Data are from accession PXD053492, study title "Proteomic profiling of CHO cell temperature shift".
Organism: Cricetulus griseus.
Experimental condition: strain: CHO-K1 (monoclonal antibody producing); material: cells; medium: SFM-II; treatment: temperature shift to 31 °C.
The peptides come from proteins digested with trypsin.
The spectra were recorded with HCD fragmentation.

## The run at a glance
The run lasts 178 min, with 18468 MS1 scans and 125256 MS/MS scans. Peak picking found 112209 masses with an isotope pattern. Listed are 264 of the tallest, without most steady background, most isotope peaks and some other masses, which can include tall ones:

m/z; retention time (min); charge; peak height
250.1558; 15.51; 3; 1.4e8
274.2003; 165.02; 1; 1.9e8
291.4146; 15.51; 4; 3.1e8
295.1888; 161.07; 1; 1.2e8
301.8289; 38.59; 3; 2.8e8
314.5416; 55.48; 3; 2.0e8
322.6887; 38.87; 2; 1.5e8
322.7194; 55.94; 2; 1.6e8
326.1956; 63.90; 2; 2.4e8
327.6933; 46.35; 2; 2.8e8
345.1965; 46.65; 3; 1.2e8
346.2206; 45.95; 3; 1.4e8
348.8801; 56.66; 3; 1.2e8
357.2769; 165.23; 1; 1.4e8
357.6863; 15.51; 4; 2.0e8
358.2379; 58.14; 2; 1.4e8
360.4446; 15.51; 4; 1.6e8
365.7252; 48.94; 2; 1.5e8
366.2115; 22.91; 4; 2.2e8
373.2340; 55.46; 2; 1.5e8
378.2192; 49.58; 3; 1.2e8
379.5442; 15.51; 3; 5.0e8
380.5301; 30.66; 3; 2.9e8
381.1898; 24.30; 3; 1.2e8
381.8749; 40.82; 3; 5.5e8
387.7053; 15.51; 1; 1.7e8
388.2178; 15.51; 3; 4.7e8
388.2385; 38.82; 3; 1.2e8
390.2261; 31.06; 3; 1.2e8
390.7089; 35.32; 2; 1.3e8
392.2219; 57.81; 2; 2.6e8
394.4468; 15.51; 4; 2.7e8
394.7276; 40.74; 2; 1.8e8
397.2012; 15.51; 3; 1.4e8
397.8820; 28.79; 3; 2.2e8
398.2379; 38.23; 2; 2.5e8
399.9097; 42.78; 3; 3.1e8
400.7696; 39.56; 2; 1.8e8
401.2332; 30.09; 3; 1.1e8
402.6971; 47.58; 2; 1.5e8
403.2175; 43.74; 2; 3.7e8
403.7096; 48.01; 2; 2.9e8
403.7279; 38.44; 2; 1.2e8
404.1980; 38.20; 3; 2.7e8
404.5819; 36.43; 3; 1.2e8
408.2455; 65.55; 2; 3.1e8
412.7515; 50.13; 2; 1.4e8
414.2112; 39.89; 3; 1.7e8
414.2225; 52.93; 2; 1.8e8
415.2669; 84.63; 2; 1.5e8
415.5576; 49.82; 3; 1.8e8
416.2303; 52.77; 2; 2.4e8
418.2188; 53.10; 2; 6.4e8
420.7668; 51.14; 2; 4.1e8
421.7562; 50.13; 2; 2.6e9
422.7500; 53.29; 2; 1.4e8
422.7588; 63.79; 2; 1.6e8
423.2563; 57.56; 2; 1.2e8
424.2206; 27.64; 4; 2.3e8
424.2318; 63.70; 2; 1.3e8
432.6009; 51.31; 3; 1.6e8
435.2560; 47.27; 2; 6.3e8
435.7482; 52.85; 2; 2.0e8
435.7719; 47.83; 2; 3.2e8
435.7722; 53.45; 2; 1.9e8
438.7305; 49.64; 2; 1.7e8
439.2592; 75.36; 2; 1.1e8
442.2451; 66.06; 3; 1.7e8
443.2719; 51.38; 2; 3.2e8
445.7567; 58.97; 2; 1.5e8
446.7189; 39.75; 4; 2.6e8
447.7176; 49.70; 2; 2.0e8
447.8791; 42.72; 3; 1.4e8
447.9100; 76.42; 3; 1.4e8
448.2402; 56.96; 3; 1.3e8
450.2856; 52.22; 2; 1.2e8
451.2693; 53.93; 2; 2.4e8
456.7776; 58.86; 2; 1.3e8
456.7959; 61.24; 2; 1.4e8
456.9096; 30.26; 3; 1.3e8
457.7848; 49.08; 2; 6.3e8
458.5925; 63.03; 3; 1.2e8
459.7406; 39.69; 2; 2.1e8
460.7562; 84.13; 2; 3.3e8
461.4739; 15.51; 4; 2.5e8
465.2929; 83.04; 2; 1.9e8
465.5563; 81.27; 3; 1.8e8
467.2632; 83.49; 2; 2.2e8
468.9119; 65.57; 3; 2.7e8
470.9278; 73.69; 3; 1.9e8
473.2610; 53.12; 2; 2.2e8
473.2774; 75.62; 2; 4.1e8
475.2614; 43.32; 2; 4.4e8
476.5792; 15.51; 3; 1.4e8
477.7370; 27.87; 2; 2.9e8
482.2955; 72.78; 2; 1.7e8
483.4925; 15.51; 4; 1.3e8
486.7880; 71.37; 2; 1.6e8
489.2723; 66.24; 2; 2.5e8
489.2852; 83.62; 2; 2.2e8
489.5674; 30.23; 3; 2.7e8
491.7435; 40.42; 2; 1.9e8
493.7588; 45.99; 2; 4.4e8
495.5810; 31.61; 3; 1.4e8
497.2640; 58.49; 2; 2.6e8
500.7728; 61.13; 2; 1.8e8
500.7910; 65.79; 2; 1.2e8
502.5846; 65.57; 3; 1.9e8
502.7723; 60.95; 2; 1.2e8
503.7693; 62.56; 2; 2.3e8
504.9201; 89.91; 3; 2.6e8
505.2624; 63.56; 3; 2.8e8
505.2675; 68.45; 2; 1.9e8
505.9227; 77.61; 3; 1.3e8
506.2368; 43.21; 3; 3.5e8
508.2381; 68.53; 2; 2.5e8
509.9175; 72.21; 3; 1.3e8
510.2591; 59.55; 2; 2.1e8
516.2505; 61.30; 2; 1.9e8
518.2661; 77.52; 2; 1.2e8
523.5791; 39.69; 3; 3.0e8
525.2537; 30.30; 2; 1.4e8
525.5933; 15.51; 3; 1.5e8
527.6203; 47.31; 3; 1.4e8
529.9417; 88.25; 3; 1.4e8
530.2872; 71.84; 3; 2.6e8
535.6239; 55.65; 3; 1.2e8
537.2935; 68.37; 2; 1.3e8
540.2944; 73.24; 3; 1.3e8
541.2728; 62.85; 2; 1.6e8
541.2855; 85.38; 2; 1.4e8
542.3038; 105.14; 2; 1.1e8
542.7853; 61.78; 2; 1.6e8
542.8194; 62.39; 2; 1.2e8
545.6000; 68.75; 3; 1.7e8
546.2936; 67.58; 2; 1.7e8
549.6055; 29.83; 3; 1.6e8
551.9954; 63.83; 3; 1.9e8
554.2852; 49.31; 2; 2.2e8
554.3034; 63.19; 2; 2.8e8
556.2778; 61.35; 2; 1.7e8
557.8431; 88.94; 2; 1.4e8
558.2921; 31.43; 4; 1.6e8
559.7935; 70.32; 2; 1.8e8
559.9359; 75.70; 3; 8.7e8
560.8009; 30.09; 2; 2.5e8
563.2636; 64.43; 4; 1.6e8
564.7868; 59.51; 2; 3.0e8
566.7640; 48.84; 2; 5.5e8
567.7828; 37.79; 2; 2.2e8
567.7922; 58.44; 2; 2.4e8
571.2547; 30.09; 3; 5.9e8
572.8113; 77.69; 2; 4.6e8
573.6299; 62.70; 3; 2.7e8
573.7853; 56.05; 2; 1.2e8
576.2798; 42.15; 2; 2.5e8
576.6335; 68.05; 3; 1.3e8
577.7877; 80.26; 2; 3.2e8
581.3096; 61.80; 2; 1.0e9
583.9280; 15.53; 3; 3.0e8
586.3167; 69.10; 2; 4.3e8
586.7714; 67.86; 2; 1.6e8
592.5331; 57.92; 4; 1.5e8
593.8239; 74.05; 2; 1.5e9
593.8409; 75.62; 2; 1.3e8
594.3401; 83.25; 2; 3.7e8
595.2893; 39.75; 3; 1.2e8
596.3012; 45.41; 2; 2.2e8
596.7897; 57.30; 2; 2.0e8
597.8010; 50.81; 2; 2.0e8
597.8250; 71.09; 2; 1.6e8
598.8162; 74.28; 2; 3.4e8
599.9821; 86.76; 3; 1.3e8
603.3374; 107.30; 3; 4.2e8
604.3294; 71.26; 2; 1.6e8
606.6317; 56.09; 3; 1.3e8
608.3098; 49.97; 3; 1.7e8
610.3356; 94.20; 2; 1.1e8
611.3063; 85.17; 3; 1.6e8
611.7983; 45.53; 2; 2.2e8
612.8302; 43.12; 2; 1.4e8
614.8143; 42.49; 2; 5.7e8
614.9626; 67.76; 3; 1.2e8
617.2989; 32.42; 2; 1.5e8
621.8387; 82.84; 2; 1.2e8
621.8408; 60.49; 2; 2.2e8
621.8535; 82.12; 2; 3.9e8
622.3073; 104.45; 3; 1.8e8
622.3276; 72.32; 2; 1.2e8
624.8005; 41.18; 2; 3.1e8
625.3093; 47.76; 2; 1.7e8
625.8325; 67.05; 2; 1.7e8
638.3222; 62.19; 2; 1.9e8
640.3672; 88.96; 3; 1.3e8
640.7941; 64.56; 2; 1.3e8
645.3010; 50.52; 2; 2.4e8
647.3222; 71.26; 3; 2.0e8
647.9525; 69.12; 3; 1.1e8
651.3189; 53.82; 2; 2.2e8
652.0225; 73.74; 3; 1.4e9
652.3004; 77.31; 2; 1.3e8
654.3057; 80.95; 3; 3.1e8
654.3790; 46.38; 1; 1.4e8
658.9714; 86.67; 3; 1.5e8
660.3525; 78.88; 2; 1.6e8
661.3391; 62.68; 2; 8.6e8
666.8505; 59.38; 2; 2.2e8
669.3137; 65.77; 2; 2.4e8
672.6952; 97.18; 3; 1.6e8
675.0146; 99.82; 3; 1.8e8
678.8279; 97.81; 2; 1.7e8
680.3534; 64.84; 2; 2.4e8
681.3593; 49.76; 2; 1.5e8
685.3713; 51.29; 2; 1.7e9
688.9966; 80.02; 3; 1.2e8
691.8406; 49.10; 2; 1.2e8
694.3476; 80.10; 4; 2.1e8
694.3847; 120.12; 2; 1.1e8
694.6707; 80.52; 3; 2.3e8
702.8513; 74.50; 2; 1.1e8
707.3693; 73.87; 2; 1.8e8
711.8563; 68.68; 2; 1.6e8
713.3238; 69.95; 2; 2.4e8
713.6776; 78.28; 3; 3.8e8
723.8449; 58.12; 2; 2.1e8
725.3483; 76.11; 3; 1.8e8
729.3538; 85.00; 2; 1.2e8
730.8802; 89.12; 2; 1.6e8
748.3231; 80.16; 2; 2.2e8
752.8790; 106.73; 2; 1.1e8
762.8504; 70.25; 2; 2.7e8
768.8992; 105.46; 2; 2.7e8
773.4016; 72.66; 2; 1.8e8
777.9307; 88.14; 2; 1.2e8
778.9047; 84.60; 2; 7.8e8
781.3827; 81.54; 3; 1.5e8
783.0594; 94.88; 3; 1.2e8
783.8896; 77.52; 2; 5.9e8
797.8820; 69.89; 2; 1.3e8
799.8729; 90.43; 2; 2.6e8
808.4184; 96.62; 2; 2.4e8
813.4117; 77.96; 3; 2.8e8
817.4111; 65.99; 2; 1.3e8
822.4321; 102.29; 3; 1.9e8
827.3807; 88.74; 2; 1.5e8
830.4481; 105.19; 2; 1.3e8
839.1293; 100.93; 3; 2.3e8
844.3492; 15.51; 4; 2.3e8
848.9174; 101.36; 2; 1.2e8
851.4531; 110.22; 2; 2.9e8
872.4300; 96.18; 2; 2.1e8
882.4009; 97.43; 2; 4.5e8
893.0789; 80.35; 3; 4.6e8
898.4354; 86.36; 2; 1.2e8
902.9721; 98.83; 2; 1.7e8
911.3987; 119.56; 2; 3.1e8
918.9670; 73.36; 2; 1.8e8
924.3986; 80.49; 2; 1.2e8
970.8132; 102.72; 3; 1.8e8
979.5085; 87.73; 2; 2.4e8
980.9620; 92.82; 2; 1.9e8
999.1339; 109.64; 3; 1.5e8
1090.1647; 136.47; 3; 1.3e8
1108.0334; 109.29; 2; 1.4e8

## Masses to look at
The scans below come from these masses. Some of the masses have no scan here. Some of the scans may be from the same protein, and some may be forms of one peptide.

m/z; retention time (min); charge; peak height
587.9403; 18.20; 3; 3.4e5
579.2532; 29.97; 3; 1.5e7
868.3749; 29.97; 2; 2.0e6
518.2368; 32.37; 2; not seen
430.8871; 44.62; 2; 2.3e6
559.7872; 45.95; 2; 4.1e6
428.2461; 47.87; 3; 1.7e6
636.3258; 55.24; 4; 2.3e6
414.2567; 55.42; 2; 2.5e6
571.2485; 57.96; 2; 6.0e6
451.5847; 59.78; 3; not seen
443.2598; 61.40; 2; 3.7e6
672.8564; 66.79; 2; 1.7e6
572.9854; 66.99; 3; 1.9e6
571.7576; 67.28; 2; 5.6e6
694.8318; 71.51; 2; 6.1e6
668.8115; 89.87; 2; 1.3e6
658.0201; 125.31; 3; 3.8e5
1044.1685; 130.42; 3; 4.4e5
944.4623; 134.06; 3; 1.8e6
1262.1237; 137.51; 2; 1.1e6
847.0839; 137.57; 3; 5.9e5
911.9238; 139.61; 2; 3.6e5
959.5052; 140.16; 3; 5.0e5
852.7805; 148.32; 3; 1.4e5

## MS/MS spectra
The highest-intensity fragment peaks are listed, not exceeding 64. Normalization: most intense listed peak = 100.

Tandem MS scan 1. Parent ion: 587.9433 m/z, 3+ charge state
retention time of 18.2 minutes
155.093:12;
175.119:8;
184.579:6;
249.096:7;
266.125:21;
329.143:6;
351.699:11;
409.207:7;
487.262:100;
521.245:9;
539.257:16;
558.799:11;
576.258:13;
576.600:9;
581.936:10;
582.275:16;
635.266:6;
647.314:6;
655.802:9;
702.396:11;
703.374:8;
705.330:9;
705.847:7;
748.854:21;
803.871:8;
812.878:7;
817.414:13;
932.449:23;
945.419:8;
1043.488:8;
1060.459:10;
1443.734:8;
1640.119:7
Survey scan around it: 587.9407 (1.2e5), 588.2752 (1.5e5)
Suggested sequence: HQSVSYQDDSKPSQR
Confidence: 99%
Alternative assignments: nothing close
From: L-aminoadipate-semialdehyde dehydrogenase-phosphopantetheinyl transferase (Aasdhppt, G3HPN1)
Interpreted peaks:
y1+ 175.119
y4+ 487.262
y6+ 702.396
y6++ 351.699
y7+ 817.414
y7++ 409.207
y8+ 932.449
y11++ 655.802
y12++ 705.330
y13++ 748.854
y14++ 812.878
b2+ 266.125
b5+ 539.257
b8+ 945.419
y9-NH3+ 1043.488
y14-H2O++ 803.871
b2-NH3+ 249.096
b5-H2O+ 521.245
prec-H2O+++ 581.936
prec-NH3+++ 582.275

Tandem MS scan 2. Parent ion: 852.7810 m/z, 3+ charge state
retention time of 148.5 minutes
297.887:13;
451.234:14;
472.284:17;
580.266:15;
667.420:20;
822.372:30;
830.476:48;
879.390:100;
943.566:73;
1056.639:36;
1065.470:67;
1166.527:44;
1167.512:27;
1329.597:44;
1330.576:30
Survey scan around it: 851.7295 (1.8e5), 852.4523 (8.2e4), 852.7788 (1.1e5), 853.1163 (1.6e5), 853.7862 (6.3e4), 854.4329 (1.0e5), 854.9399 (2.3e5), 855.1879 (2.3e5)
Suggested sequence: VAPPFVLLYLIYTWGNQEFER with an M+1 precursor
Confidence: 90%
Alternative assignments: nothing close
From: Cytochrome b-c1 complex subunit 8 (LOC100763175, A0A3L7GN27)
Interpreted peaks:
y3+ 451.234
y4+ 580.266
y6+ 822.372
y7+ 879.390
y8+ 1065.470
y9+ 1166.527
y10+ 1329.597
int PPFVLL 667.420

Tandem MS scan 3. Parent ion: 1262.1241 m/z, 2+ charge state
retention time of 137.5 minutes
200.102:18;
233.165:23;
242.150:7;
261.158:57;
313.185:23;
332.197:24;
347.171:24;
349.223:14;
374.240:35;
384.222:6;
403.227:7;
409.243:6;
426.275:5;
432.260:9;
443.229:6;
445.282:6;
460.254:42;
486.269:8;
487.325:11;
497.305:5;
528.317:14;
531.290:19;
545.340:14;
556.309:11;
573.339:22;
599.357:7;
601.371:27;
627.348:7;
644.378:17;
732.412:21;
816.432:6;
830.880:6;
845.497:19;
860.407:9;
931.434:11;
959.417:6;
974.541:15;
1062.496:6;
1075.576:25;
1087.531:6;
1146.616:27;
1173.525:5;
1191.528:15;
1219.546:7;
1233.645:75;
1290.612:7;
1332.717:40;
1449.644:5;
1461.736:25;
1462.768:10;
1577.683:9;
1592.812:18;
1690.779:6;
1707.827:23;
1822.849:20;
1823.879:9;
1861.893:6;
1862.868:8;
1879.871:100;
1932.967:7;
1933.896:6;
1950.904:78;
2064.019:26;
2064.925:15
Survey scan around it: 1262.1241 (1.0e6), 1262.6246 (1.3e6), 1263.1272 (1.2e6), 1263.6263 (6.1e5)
Suggested sequence: LFAQLAGDDMEVSATELMNILNK
Confidence: 99%
Alternative assignments: nothing close
From: Calpain, small subunit 1 (A0A8C2MLT8)
Interpreted peaks:
y3+ 374.240
y4+ 487.325
y5+ 601.371
y6+ 732.412
y7+ 845.497
y8+ 974.541
y9+ 1075.576
y10+ 1146.616
y11+ 1233.645
y12+ 1332.717
y13+ 1461.736
y14+ 1592.812
y15+ 1707.827
y16+ 1822.849
y17+ 1879.871
y18+ 1950.904
y19+ 2064.019
b2+ 261.158
b3+ 332.197
b4+ 460.254
b5+ 573.339
b6+ 644.378
b8+ 816.432
b9+ 931.434
b10+ 1062.496
b11+ 1191.528
b12+ 1290.612
y15-NH3+ 1690.779
y17-H2O+ 1861.893
y17-NH3+ 1862.868
y18-NH3+ 1933.896
y20-H2O++ 1087.531
b4-NH3+ 443.229
b5-NH3+ 556.309
b6-NH3+ 627.348
b11-H2O+ 1173.525
a2+ 233.165
a4+ 432.260
a5+ 545.340
int AQ 200.102
int QL 242.150
int AQL 313.185
int FAQ 347.171
int AQLA 384.222

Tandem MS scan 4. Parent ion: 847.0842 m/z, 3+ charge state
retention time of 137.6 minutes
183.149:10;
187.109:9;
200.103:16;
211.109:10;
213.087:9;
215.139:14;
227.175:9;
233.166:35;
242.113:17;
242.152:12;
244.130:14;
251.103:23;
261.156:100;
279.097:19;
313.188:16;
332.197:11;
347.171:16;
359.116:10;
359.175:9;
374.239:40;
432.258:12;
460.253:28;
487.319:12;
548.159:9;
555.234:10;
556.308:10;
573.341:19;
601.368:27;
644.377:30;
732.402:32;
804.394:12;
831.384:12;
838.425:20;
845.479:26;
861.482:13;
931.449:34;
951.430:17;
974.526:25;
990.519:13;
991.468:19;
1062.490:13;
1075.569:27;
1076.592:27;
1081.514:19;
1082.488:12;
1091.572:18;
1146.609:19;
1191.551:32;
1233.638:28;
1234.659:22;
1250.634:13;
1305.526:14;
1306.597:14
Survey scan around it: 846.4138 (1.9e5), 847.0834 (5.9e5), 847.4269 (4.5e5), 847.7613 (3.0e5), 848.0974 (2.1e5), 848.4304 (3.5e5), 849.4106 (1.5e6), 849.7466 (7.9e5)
Compared with scan 3, the neutral mass is about 16.00 Da heavier. Recurring here: that scan's y4+, y5+, y6+, y7+, y8+, y9+, y10+ and y11+. Shifted by that mass: scan 3's b12+ to 1306.597.
Suggested sequence: LFAQLAGDDM[Oxidation]EVSATELMNILNK
Confidence: 99%
Alternative assignments: nothing close
From: Calpain, small subunit 1 (A0A8C2MLT8)
Interpreted peaks:
y3+ 374.239
y4+ 487.319
y5+ 601.368
y6+ 732.402
y7+ 845.479
y8+ 974.526
y9+ 1075.569
y10+ 1146.609
y11+ 1233.638
b2+ 261.156
b3+ 332.197
b4+ 460.253
b5+ 573.341
b6+ 644.377
b9+ 931.449
b12+ 1306.597
y2-NH3+ 244.130
b5-NH3+ 556.308
a2+ 233.166
a4+ 432.258
int AQ 200.103
int IL 227.175
int FAQ 347.171
int AGDD 359.116
int LMN 359.175

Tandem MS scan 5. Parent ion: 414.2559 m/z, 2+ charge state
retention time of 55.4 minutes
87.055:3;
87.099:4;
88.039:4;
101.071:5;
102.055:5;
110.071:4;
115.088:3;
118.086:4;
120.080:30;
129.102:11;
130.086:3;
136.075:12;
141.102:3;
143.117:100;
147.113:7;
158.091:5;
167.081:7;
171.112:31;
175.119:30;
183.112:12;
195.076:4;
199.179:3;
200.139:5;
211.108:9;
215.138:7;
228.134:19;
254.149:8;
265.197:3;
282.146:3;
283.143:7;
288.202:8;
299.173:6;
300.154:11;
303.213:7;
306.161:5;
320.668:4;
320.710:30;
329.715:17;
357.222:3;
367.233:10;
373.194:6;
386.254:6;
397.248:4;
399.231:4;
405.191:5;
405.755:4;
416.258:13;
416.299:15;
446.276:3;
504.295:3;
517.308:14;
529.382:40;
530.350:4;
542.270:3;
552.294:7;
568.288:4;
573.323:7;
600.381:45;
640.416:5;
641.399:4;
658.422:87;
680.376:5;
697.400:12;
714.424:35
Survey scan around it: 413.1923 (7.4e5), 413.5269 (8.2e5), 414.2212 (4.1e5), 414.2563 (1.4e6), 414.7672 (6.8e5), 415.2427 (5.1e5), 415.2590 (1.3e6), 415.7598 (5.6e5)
Suggested sequence: LNALQLR
Confidence: 99%
Alternative assignments: nothing close
From: GPI transamidase component PIG-S (Pigs, G3IK45)
Interpreted peaks:
y1+ 175.119
y2+ 288.202
y3+ 416.258
y5+ 600.381
y6+ 714.424
b2+ 228.134
b3+ 299.173
y1-NH3+ 158.091
y3-NH3+ 399.231
y6-NH3+ 697.400
b2-NH3+ 211.108
b3-NH3+ 282.146
a2+ 200.139
imm. N 87.055
imm. Q 101.071

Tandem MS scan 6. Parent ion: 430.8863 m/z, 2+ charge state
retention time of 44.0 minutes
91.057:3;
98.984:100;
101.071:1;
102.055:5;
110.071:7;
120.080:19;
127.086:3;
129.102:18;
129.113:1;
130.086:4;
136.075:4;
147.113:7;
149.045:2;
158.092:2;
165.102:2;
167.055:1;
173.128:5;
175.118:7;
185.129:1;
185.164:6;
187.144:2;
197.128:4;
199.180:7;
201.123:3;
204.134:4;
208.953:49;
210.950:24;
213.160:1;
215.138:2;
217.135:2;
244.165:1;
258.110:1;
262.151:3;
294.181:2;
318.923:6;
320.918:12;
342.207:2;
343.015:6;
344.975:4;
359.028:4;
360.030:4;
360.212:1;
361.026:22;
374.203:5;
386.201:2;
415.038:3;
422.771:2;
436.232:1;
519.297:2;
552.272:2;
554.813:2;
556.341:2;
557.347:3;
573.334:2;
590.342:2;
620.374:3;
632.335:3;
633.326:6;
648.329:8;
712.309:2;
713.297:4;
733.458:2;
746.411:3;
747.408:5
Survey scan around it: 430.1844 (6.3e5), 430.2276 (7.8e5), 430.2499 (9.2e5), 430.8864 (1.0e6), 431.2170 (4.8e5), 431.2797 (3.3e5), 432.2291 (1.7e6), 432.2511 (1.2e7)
Suggested sequence: unidentified

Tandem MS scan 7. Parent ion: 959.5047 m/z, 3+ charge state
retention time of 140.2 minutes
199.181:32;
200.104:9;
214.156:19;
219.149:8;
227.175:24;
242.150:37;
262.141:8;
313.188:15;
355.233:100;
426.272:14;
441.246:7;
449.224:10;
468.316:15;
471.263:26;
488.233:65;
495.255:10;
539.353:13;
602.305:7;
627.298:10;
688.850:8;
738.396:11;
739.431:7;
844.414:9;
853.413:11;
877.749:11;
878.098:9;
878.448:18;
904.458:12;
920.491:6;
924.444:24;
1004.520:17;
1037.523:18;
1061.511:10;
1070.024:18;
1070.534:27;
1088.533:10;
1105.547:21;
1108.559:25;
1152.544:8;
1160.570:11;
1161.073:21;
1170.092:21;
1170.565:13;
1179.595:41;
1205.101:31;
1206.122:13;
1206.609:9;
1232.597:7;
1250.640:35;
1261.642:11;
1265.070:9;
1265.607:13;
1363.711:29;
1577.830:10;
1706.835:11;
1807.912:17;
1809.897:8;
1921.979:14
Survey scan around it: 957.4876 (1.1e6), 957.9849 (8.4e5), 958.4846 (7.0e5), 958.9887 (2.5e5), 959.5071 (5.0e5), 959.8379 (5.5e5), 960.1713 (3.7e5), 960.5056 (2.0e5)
Suggested sequence: IIQIAQAMSLTEDVLAAALADHLPEDK
Confidence: 99%
Alternative assignments: nothing close
From: GPI transamidase component PIG-S (Pigs, G3IK45)
Interpreted peaks:
y2+ 262.141
y4+ 488.233
y7+ 853.413
y8+ 924.444
y9+ 1037.523
y10+ 1108.559
y11+ 1179.595
y12+ 1250.640
y13+ 1363.711
y15+ 1577.830
y16+ 1706.835
y17+ 1807.912
y17++ 904.458
y19++ 1004.520
y20++ 1070.024
y21++ 1105.547
y23++ 1205.101
y24++ 1261.642
b2+ 227.175
b3+ 355.233
b4+ 468.316
b5+ 539.353
y20-NH3++ 1061.511
y22-H2O++ 1160.570
y22-NH3++ 1161.073
a2+ 199.181
int AQ 200.104
int IQ-CO 214.156
int IQ 242.150
int QIA 313.188
int IQIA 426.272
int QIAQ 441.246
y20++ iso1 1070.534

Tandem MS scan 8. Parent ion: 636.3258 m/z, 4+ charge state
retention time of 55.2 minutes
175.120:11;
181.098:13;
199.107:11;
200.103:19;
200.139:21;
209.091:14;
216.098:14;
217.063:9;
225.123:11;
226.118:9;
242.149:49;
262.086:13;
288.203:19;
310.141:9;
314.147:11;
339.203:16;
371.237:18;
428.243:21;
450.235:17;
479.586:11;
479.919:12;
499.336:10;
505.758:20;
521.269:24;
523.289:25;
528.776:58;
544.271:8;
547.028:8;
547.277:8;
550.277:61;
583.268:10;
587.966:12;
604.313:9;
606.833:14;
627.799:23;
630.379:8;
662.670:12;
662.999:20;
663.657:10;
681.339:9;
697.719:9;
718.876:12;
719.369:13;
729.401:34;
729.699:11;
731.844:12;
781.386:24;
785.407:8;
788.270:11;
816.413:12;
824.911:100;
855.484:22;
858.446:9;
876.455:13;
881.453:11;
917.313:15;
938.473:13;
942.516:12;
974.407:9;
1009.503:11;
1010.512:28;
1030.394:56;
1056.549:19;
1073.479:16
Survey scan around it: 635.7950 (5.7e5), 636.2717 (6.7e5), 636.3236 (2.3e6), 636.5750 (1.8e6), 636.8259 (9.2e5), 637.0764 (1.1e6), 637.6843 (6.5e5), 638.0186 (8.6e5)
Suggested sequence: EPLQAQNIPDSHGNVSPQMKPVR
Confidence: 99%
Alternative assignments: nothing close
From: Latexin (Lxn, G3I519)
Interpreted peaks:
y1+ 175.120
y3+ 371.237
y4+ 499.336
y5+ 630.379
y7+ 855.484
y7++ 428.243
y8+ 942.516
y11++ 606.833
y13++ 718.876
y13+++ 479.586
y15++ 824.911
y15+++ 550.277
y16++ 881.453
y16+++ 587.966
y17++ 938.473
b7+ 781.386
y15-NH3++ 816.413
b2-H2O+ 209.091
b4-H2O+ 450.235
b5-H2O+ 521.269
b8-H2O+ 876.455
a2+ 199.107
int AQN 314.147
int PLQ 339.203
y13+++ iso1 479.919

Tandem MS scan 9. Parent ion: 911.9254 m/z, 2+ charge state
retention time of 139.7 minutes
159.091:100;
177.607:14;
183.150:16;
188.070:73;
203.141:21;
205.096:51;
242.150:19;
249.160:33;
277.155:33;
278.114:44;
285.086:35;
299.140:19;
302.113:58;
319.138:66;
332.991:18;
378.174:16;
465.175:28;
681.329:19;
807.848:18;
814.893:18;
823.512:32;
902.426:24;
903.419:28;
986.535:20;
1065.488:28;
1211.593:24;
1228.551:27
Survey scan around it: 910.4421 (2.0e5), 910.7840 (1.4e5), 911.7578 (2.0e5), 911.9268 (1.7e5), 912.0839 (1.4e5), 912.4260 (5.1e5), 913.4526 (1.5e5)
Suggested sequence: FGIGDGNLQYYLYNW
Confidence: 90%
Alternative assignments: nothing close
From: Glycylpeptide N-tetradecanoyltransferase (Nmt1, A0A8C2MNF6)
Interpreted peaks:
y2+ 319.138
b2+ 205.096
b9+ 902.426
b10+ 1065.488
b11+ 1228.551
y2-NH3+ 302.113
y3-NH3+ 465.175
imm. W 159.091

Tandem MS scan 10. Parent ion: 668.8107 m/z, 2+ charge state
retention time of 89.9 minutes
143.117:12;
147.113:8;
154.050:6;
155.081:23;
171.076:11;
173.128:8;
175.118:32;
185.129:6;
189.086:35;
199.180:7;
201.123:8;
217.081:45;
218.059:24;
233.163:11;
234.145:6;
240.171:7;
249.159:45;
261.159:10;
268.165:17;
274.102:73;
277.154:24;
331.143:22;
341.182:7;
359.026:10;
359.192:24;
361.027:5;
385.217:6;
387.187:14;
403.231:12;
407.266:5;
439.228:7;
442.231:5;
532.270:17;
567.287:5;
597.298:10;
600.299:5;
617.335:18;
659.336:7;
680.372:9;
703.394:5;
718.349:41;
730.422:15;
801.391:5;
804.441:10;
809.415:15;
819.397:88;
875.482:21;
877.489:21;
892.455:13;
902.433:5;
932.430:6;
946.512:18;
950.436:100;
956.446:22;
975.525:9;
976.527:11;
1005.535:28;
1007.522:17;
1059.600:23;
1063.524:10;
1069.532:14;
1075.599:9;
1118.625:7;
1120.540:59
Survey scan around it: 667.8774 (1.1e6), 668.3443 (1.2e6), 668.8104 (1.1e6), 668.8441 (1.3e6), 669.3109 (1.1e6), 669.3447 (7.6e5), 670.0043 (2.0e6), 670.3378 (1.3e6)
Suggested sequence: SEGLMTWELDR
Confidence: 99%
Alternative assignments: nothing close
From: GPI transamidase component PIG-S (Pigs, G3IK45)
Interpreted peaks:
y1+ 175.118
y3+ 403.231
y4+ 532.270
y5+ 718.349
y6+ 819.397
y7+ 950.436
y8+ 1063.524
y9+ 1120.540
b2+ 217.081
b3+ 274.102
b4+ 387.187
y3-H2O+ 385.217
y6-H2O+ 801.391
y7-H2O+ 932.430
a2+ 189.086
a4+ 359.192
Probably mixed in: C[Carbamidomethyl]GLQFLGNIASR/2 at m/z 668.34, with b2+ 218.059, b3+ 331.143, y6+ 617.335, y7+ 730.422, y8+ 877.489, y10+ 1118.625

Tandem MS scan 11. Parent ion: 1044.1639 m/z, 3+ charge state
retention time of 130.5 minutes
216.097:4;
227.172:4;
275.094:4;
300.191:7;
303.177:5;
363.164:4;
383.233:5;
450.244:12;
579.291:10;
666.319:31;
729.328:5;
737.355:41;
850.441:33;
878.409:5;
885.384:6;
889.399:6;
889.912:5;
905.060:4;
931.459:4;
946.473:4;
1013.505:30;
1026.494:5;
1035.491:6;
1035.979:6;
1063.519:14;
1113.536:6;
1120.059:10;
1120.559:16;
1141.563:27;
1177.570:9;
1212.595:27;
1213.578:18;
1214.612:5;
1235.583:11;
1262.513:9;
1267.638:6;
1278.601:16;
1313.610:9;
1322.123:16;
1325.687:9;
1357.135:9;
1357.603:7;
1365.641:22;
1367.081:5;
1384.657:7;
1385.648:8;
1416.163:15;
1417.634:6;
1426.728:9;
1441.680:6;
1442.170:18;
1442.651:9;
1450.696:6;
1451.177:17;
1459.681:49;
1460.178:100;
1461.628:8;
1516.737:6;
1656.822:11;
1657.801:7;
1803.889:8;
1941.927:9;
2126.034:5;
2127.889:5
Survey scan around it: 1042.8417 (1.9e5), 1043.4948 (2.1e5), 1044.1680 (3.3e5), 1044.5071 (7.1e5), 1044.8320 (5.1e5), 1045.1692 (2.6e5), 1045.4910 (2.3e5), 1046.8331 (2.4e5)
Suggested sequence: VLSTSSSDDIGGAHFTETLAQYLASEFQR
Confidence: 99%
Alternative assignments: nothing close
From: Heat shock 70 kDa protein 14 (Hspa14, A0A8C2LPY7)
Interpreted peaks:
y2+ 303.177
y3+ 450.244
y4+ 579.291
y5+ 666.319
y6+ 737.355
y7+ 850.441
y8+ 1013.505
y9+ 1141.563
y10+ 1212.595
y11+ 1325.687
y12+ 1426.728
y14+ 1656.822
y15+ 1803.889
y19+ 2126.034
y19++ 1063.519
y20++ 1120.059
y21++ 1177.570
y23++ 1278.601
y24++ 1322.123
y25++ 1365.641
y26++ 1416.163
y27++ 1459.681
b3+ 300.191
y18-NH3++ 1026.494
y24-NH3++ 1313.610
y25-NH3++ 1357.135
y27-NH3++ 1451.177
b4-H2O+ 383.233
int AQY 363.164
y20++ iso1 1120.559
y27++ iso1 1460.178

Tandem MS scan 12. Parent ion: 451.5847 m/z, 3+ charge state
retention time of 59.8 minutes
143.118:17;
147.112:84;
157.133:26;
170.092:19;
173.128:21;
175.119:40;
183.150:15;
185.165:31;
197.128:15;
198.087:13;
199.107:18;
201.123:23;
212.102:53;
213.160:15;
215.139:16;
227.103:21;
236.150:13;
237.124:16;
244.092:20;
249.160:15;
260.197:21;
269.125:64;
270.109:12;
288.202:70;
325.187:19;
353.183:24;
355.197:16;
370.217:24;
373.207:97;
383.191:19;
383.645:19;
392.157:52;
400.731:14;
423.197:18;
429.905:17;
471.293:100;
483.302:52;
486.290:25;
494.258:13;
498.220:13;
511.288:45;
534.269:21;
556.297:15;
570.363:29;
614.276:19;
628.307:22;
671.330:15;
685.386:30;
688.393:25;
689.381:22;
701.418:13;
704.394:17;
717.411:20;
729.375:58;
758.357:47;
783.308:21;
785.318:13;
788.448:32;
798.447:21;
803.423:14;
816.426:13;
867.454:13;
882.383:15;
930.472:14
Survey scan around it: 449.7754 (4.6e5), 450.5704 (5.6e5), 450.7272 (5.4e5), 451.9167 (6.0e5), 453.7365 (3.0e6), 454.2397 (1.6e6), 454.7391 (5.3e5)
Suggested sequence: KLPDGIDQLPEK
Confidence: 90%
Alternative assignments: nothing close
From: Protein dopey-2 (I79_015758, G3HXN0)
Interpreted peaks:
y1+ 147.112
y3+ 373.207
y4+ 486.290
y6+ 729.375
b5+ 511.288
b8+ 867.454
y3-H2O+ 355.197
b5-NH3+ 494.258
int PDG 270.109
int LPDG 383.191
int PDGID 498.220

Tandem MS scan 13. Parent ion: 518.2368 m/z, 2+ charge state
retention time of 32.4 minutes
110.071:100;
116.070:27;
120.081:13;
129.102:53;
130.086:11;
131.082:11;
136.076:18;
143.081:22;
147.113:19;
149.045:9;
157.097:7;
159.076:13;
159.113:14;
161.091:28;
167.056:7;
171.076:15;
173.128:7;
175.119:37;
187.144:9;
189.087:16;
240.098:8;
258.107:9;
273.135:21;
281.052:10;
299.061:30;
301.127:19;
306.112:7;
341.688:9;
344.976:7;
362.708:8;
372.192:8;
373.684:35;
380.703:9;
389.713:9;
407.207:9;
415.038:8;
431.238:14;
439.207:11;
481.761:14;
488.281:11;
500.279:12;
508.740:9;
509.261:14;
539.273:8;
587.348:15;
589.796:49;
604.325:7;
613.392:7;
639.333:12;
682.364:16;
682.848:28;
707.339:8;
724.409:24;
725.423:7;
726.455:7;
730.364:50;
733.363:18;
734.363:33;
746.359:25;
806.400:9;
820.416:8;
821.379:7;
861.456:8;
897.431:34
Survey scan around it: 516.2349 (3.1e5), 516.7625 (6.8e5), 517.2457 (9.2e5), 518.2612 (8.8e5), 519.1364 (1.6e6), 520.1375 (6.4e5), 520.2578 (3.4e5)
Suggested sequence: SAM[Oxidation]PMQQAR
Confidence: 15%
Alternative assignments: SAMPM[Oxidation]QQAR (10%); another sequence or form (75%)
These differ only in where the modification sits.
From: Protein transport protein SEC23 (Sec23b, A0A3L7HE66), if the peptide is right
Interpreted peaks under the best match:
y1+ 175.119
y6+ 730.364
y7++ 439.207
b2+ 159.076
b3+ 306.112
y7-CH4SO++ 407.207
a2+ 131.082

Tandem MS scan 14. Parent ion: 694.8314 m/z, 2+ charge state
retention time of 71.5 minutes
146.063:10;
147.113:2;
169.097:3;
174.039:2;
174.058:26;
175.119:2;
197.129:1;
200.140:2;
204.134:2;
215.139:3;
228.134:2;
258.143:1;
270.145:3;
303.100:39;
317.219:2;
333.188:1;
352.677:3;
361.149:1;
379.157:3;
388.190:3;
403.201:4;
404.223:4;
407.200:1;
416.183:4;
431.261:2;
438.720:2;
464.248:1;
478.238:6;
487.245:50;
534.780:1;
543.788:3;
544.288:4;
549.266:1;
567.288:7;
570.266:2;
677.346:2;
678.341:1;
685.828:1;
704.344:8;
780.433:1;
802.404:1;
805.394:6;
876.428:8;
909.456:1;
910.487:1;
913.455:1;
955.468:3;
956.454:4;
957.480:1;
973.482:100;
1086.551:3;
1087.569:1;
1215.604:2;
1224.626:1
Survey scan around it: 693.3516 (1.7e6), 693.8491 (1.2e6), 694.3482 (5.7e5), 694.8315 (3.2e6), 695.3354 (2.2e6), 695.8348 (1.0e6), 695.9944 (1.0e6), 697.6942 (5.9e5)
Suggested sequence: [Acetyl]-MEIPATHYAASR
Confidence: 99%
Alternative assignments: nothing close
From: Latexin (Lxn, G3I519)
Interpreted peaks:
y1+ 175.119
y3+ 333.188
y4+ 404.223
y5+ 567.288
y6+ 704.344
y6++ 352.677
y7+ 805.394
y7++ 403.201
y8+ 876.428
y8++ 438.720
y9+ 973.482
y9++ 487.245
y10++ 543.788
y11+ 1215.604
b1+ 174.058
b2+ 303.100
b3+ 416.183
y9-H2O+ 955.468
y9-NH3+ 956.454
y9-H2O++ 478.238
y10-H2O++ 534.780
a1+ 146.063
a3+ 388.190
prec-H2O++ 685.828
int PA 169.097
int PAT 270.145
int PATH 407.200
int PATHY 570.266
y10++ iso1 544.288

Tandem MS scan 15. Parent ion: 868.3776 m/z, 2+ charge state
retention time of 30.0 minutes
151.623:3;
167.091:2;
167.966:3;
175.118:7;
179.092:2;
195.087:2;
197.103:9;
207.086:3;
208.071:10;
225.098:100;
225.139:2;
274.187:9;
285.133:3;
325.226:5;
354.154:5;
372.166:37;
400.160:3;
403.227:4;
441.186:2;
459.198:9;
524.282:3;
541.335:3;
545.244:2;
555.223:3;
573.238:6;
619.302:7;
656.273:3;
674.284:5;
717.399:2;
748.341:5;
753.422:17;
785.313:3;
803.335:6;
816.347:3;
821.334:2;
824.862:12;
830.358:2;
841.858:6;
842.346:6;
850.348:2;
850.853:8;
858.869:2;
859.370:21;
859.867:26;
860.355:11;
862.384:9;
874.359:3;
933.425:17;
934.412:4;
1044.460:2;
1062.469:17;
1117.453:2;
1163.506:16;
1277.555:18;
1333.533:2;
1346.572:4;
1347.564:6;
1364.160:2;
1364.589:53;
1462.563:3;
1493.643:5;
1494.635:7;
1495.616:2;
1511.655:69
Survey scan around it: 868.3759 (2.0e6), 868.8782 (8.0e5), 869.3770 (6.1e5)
Suggested sequence: SHFSNTEANESEEVR
Confidence: 99%
Alternative assignments: nothing close
From: Calpain, small subunit 1 (A0A8C2MLT8)
Interpreted peaks:
y1+ 175.118
y2+ 274.187
y3+ 403.227
y5+ 619.302
y6+ 748.341
y7+ 862.384
y8+ 933.425
y9+ 1062.469
y10+ 1163.506
y11+ 1277.555
y12+ 1364.589
y13+ 1511.655
y14++ 824.862
b2+ 225.098
b3+ 372.166
b4+ 459.198
b5+ 573.238
b6+ 674.284
b7+ 803.335
b8+ 874.359
b10+ 1117.453
b12+ 1333.533
b13+ 1462.563
y9-H2O+ 1044.460
y12-H2O+ 1346.572
y12-NH3+ 1347.564
y13-H2O+ 1493.643
y13-NH3+ 1494.635
y14-NH3++ 816.347
b2-H2O+ 207.086
b3-H2O+ 354.154
b4-H2O+ 441.186
b5-H2O+ 555.223
b6-H2O+ 656.273
b7-H2O+ 785.313
a2+ 197.103
a5+ 545.244
prec-H2O++ 859.370
prec-NH3++ 859.867
int HF 285.133

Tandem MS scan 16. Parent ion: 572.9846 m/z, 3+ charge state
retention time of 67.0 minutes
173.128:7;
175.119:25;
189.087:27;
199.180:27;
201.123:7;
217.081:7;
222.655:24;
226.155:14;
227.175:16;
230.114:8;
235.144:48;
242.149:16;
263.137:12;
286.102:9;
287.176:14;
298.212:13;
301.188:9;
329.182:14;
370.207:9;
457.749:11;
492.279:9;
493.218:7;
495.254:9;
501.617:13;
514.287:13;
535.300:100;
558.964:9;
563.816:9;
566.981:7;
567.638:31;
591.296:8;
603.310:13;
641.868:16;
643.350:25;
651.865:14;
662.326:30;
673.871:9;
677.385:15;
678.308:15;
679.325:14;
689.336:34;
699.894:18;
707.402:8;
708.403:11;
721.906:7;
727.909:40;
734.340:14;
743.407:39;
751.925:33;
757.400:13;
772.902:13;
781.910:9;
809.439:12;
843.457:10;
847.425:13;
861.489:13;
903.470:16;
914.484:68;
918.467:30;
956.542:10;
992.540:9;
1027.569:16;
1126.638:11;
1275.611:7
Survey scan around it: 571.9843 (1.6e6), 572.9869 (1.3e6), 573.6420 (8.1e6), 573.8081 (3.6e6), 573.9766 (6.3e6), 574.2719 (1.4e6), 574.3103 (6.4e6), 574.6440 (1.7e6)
Suggested sequence: VYTAGVVLPKPVGTC[Carbamidomethyl]R
Confidence: 99%
Alternative assignments: nothing close
From: Glycylpeptide N-tetradecanoyltransferase (Nmt1, A0A8C2MNF6)
Interpreted peaks:
y1+ 175.119
y4+ 493.218
y6+ 689.336
y8+ 914.484
y8++ 457.749
y9+ 1027.569
y9++ 514.287
y10+ 1126.638
y10++ 563.816
y12++ 641.868
y13++ 677.385
y14++ 727.909
y15++ 809.439
b2+ 263.137
a2+ 235.144
prec-H2O+++ 566.981
int TAG 230.114
int TAGV 329.182

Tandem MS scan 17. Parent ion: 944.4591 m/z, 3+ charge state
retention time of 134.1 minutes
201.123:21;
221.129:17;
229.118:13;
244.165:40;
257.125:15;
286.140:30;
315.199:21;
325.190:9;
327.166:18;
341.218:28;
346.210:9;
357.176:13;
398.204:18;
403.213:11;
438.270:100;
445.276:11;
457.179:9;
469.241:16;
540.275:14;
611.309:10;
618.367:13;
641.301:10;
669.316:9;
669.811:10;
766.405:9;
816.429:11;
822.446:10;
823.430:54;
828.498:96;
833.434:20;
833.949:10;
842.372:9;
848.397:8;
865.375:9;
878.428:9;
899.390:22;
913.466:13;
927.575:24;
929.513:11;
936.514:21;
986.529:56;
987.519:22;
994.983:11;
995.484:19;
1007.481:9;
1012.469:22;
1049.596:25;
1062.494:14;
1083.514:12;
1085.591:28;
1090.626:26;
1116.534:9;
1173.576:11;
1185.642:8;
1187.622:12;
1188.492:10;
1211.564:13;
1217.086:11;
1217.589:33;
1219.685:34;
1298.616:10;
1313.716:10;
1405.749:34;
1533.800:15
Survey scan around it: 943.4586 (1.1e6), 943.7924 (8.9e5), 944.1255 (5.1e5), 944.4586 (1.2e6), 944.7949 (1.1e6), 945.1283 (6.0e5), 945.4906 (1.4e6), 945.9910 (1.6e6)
Suggested sequence: DGHFALEELAQSGYEVVGLDWTVAPK
Confidence: 99%
Alternative assignments: nothing close
From: Uroporphyrinogen decarboxylase (Urod, G3GYQ9)
Interpreted peaks:
y2+ 244.165
y3+ 315.199
y7+ 816.429
y8+ 929.513
y9+ 986.529
y10+ 1085.591
y12+ 1313.716
y14+ 1533.800
b4+ 457.179
b6+ 641.301
b8+ 899.390
b9+ 1012.469
b10+ 1083.514
b11+ 1211.564
b12+ 1298.616
b13-H2O++ 669.316
b13-NH3++ 669.811
b16-NH3++ 865.375
int GLD 286.140

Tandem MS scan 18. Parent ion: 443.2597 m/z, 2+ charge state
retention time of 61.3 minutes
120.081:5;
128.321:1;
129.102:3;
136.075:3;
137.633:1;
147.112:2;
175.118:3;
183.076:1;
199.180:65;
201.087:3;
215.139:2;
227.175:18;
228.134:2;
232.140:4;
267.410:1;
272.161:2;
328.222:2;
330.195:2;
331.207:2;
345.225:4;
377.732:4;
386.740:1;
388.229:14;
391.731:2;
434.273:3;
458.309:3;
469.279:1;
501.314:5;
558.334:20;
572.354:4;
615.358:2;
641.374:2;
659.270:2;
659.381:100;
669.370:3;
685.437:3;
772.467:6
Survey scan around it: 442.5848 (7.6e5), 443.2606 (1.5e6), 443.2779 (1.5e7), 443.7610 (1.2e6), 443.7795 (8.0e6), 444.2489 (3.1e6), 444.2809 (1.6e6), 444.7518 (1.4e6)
Suggested sequence: EALNIIGR
Confidence: 90%
Alternative assignments: nothing close
From: GPI transamidase component PIG-S (Pigs, G3IK45)
Interpreted peaks:
y1+ 175.118
y2+ 232.140
y3+ 345.225
y4+ 458.309
y5+ 572.354
y6+ 685.437
b2+ 201.087
b2-H2O+ 183.076

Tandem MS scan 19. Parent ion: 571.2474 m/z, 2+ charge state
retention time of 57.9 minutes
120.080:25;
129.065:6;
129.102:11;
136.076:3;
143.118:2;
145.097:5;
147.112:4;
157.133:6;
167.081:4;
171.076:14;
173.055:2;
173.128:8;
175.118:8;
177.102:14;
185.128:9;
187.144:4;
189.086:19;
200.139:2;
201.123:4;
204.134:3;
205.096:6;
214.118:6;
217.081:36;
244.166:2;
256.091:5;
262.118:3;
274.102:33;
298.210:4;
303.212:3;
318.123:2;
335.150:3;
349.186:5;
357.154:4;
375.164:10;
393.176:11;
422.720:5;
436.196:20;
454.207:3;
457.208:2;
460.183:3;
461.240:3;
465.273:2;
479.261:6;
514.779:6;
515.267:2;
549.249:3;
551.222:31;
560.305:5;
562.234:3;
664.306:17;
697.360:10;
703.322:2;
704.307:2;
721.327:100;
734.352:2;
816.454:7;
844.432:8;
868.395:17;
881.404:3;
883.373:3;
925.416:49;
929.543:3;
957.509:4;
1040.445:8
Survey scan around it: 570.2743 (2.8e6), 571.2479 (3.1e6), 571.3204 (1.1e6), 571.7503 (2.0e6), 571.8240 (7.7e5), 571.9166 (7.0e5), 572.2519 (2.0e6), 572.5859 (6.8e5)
Suggested sequence: TDGFGLDTC[Carbamidomethyl]R
Confidence: 99%
Alternative assignments: nothing close
From: Calpain, small subunit 1 (A0A8C2MLT8)
Interpreted peaks:
y1+ 175.118
y2+ 335.150
y3+ 436.196
y4+ 551.222
y5+ 664.306
y6+ 721.327
y7+ 868.395
y8+ 925.416
y9+ 1040.445
b2+ 217.081
b3+ 274.102
y2-NH3+ 318.123
y6-H2O+ 703.322
y6-NH3+ 704.307
y8-H2O++ 454.207
b3-H2O+ 256.091
b5-H2O+ 460.183
a2+ 189.086
int DG 173.055
int GF-CO 177.102
int GF 205.096
int GFG 262.118
imm. F 120.080
Probably mixed in: LALFHVEQGK/2 at m/z 571.32, with y1+ 147.112, b2+ 185.128, y2+ 204.134, b3+ 298.210, y5+ 560.305, y6+ 697.360, y7+ 844.432, y8+ 957.509

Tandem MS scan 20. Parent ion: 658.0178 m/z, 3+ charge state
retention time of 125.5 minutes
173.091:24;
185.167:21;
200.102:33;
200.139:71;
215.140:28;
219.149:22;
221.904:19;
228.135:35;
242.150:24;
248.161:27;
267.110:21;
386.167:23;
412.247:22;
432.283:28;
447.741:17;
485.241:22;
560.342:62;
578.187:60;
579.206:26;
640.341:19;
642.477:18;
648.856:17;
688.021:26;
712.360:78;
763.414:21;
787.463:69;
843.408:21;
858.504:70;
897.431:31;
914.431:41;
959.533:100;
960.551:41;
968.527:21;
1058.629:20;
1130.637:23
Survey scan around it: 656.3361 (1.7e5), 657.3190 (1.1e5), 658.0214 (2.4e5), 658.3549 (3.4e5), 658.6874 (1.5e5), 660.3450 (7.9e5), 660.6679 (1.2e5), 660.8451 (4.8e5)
Suggested sequence: NLQEQVMAVTAQVQALTK
Confidence: 99%
Alternative assignments: nothing close
From: Neuroguidin (Ngdn, G3HDG3)
Interpreted peaks:
y2+ 248.161
y4+ 432.283
y5+ 560.342
y7+ 787.463
y8+ 858.504
y10+ 1058.629
b2+ 228.135
b4+ 485.241
b6+ 712.360
b7+ 843.408
b8+ 914.431
b8-NH3+ 897.431
a2+ 200.139
int TA 173.091
int AQ 200.102
int LT 215.140
int LQ 242.150
int QEQ 386.167

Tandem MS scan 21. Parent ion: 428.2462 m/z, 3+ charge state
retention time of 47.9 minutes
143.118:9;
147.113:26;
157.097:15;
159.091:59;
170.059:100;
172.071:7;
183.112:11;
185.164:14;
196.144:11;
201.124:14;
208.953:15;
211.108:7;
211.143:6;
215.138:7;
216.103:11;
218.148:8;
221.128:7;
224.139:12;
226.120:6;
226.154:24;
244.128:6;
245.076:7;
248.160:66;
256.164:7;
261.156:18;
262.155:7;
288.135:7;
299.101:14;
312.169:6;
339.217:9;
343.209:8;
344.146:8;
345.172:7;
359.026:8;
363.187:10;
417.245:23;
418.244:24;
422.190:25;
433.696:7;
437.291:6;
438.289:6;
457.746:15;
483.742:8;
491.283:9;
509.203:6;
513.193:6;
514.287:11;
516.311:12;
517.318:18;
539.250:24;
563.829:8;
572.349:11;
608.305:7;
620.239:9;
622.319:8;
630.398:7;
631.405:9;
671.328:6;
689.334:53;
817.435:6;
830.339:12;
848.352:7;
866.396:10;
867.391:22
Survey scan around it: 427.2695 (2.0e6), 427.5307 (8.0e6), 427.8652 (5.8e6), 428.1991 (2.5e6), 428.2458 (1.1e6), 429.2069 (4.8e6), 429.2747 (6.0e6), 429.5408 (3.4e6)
Compared with scan 16, the neutral mass is about 434.22 Da lighter. The peaks in common include scan 16's y6+, y8++, y9++ and y10++.
Suggested sequence: GVVLPKPVGTC[Carbamidomethyl]R
Confidence: 85%
Alternative assignments: another sequence or form (15%)
From: Glycylpeptide N-tetradecanoyltransferase (Nmt1, A0A8C2MNF6)
Interpreted peaks:
y6+ 689.334
y6++ 345.172
y7+ 817.435
y8++ 457.746
y9++ 514.287
y10++ 563.829
b2+ 157.097
b3+ 256.164
y5-NH3++ 288.135
y6-H2O+ 671.328

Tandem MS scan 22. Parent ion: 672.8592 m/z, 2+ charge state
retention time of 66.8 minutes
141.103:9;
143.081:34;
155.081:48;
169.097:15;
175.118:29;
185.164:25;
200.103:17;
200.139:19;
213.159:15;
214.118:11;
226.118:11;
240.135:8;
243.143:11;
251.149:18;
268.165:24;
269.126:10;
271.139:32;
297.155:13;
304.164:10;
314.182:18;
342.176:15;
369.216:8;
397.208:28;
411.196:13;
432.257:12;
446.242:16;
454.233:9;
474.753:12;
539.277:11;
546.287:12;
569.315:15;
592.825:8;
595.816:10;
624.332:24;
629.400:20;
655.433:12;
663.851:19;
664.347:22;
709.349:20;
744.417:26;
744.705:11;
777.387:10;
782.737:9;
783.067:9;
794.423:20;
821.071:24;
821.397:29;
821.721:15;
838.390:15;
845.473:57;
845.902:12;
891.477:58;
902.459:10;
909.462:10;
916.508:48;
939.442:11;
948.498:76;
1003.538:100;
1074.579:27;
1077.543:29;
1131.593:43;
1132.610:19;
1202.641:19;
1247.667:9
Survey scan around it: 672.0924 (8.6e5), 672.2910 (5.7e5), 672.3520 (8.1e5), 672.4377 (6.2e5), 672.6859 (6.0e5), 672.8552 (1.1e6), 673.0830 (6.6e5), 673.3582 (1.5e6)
Suggested sequence: AAAGASATDLELVR
Confidence: 99%
Alternative assignments: nothing close
From: GPI transamidase component PIG-S (Pigs, G3IK45)
Interpreted peaks:
y1+ 175.118
y5+ 629.400
y6+ 744.417
y7+ 845.473
y8+ 916.508
y9+ 1003.538
y10+ 1074.579
y11+ 1131.593
y12+ 1202.641
b2+ 143.081
b3+ 214.118
b4+ 271.139
b5+ 342.176
b6-H2O+ 411.196
a4+ 243.143
a5+ 314.182
prec-H2O++ 663.851
prec-NH3++ 664.347
int AAG 200.103

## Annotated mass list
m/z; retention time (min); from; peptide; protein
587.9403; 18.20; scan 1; HQSVSYQDDSKPSQR; Aasdhppt
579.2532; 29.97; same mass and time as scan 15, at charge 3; SHFSNTEANESEEVR; Calpain, small subunit 1 (A0A8C2MLT8)
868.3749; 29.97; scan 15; SHFSNTEANESEEVR; Calpain, small subunit 1 (A0A8C2MLT8)
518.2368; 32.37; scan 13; SAM[Oxidation]PMQQAR (only a guess); Sec23b, if the peptide is right
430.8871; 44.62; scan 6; unlabelled; -
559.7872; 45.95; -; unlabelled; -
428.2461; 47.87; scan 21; GVVLPKPVGTC[Carbamidomethyl]R; Nmt1
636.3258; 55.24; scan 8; EPLQAQNIPDSHGNVSPQMKPVR; Lxn
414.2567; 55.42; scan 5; LNALQLR; Pigs
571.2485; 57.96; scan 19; TDGFGLDTC[Carbamidomethyl]R; Calpain, small subunit 1 (A0A8C2MLT8)
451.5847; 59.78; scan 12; KLPDGIDQLPEK; Protein dopey-2 (G3HXN0)
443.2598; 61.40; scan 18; EALNIIGR; Pigs
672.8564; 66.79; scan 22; AAAGASATDLELVR; Pigs
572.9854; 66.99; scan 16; VYTAGVVLPKPVGTC[Carbamidomethyl]R; Nmt1
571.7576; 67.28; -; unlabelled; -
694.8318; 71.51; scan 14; [Acetyl]-MEIPATHYAASR; Lxn
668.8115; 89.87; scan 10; SEGLMTWELDR; Pigs
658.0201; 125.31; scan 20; NLQEQVMAVTAQVQALTK; Ngdn
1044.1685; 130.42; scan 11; VLSTSSSDDIGGAHFTETLAQYLASEFQR; Hspa14
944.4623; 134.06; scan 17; DGHFALEELAQSGYEVVGLDWTVAPK; Urod
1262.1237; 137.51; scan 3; LFAQLAGDDMEVSATELMNILNK; Calpain, small subunit 1 (A0A8C2MLT8)
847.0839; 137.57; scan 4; LFAQLAGDDM[Oxidation]EVSATELMNILNK; Calpain, small subunit 1 (A0A8C2MLT8)
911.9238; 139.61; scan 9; FGIGDGNLQYYLYNW; Nmt1
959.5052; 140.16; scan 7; IIQIAQAMSLTEDVLAAALADHLPEDK; Pigs
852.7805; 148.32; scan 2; VAPPFVLLYLIYTWGNQEFER with an M+1 precursor; Cytochrome b-c1 complex subunit 8 (A0A3L7GN27)

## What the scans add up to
- Scans 3, 4, 15 and 19: 3 peptides of Calpain, small subunit 1 (A0A8C2MLT8). These scans cover residues 90-104, 109-131 and 141-150 of its 273 residues.
- Scans 5, 7, 10, 18 and 22: 5 peptides of GPI transamidase component PIG-S (Pigs, G3IK45). These scans cover residues 2-15, 54-60, 177-184, 186-212 and 415-425 of its 555 residues.
- Scans 8 and 14: 2 peptides of Latexin (Lxn, G3I519). These scans cover residues 1-12 and 115-137 of its 222 residues.
- Scans 9, 16 and 21: 3 peptides of Glycylpeptide N-tetradecanoyltransferase (Nmt1, A0A8C2MNF6). These scans cover residues 279-294 and 466-480 of its 495 residues.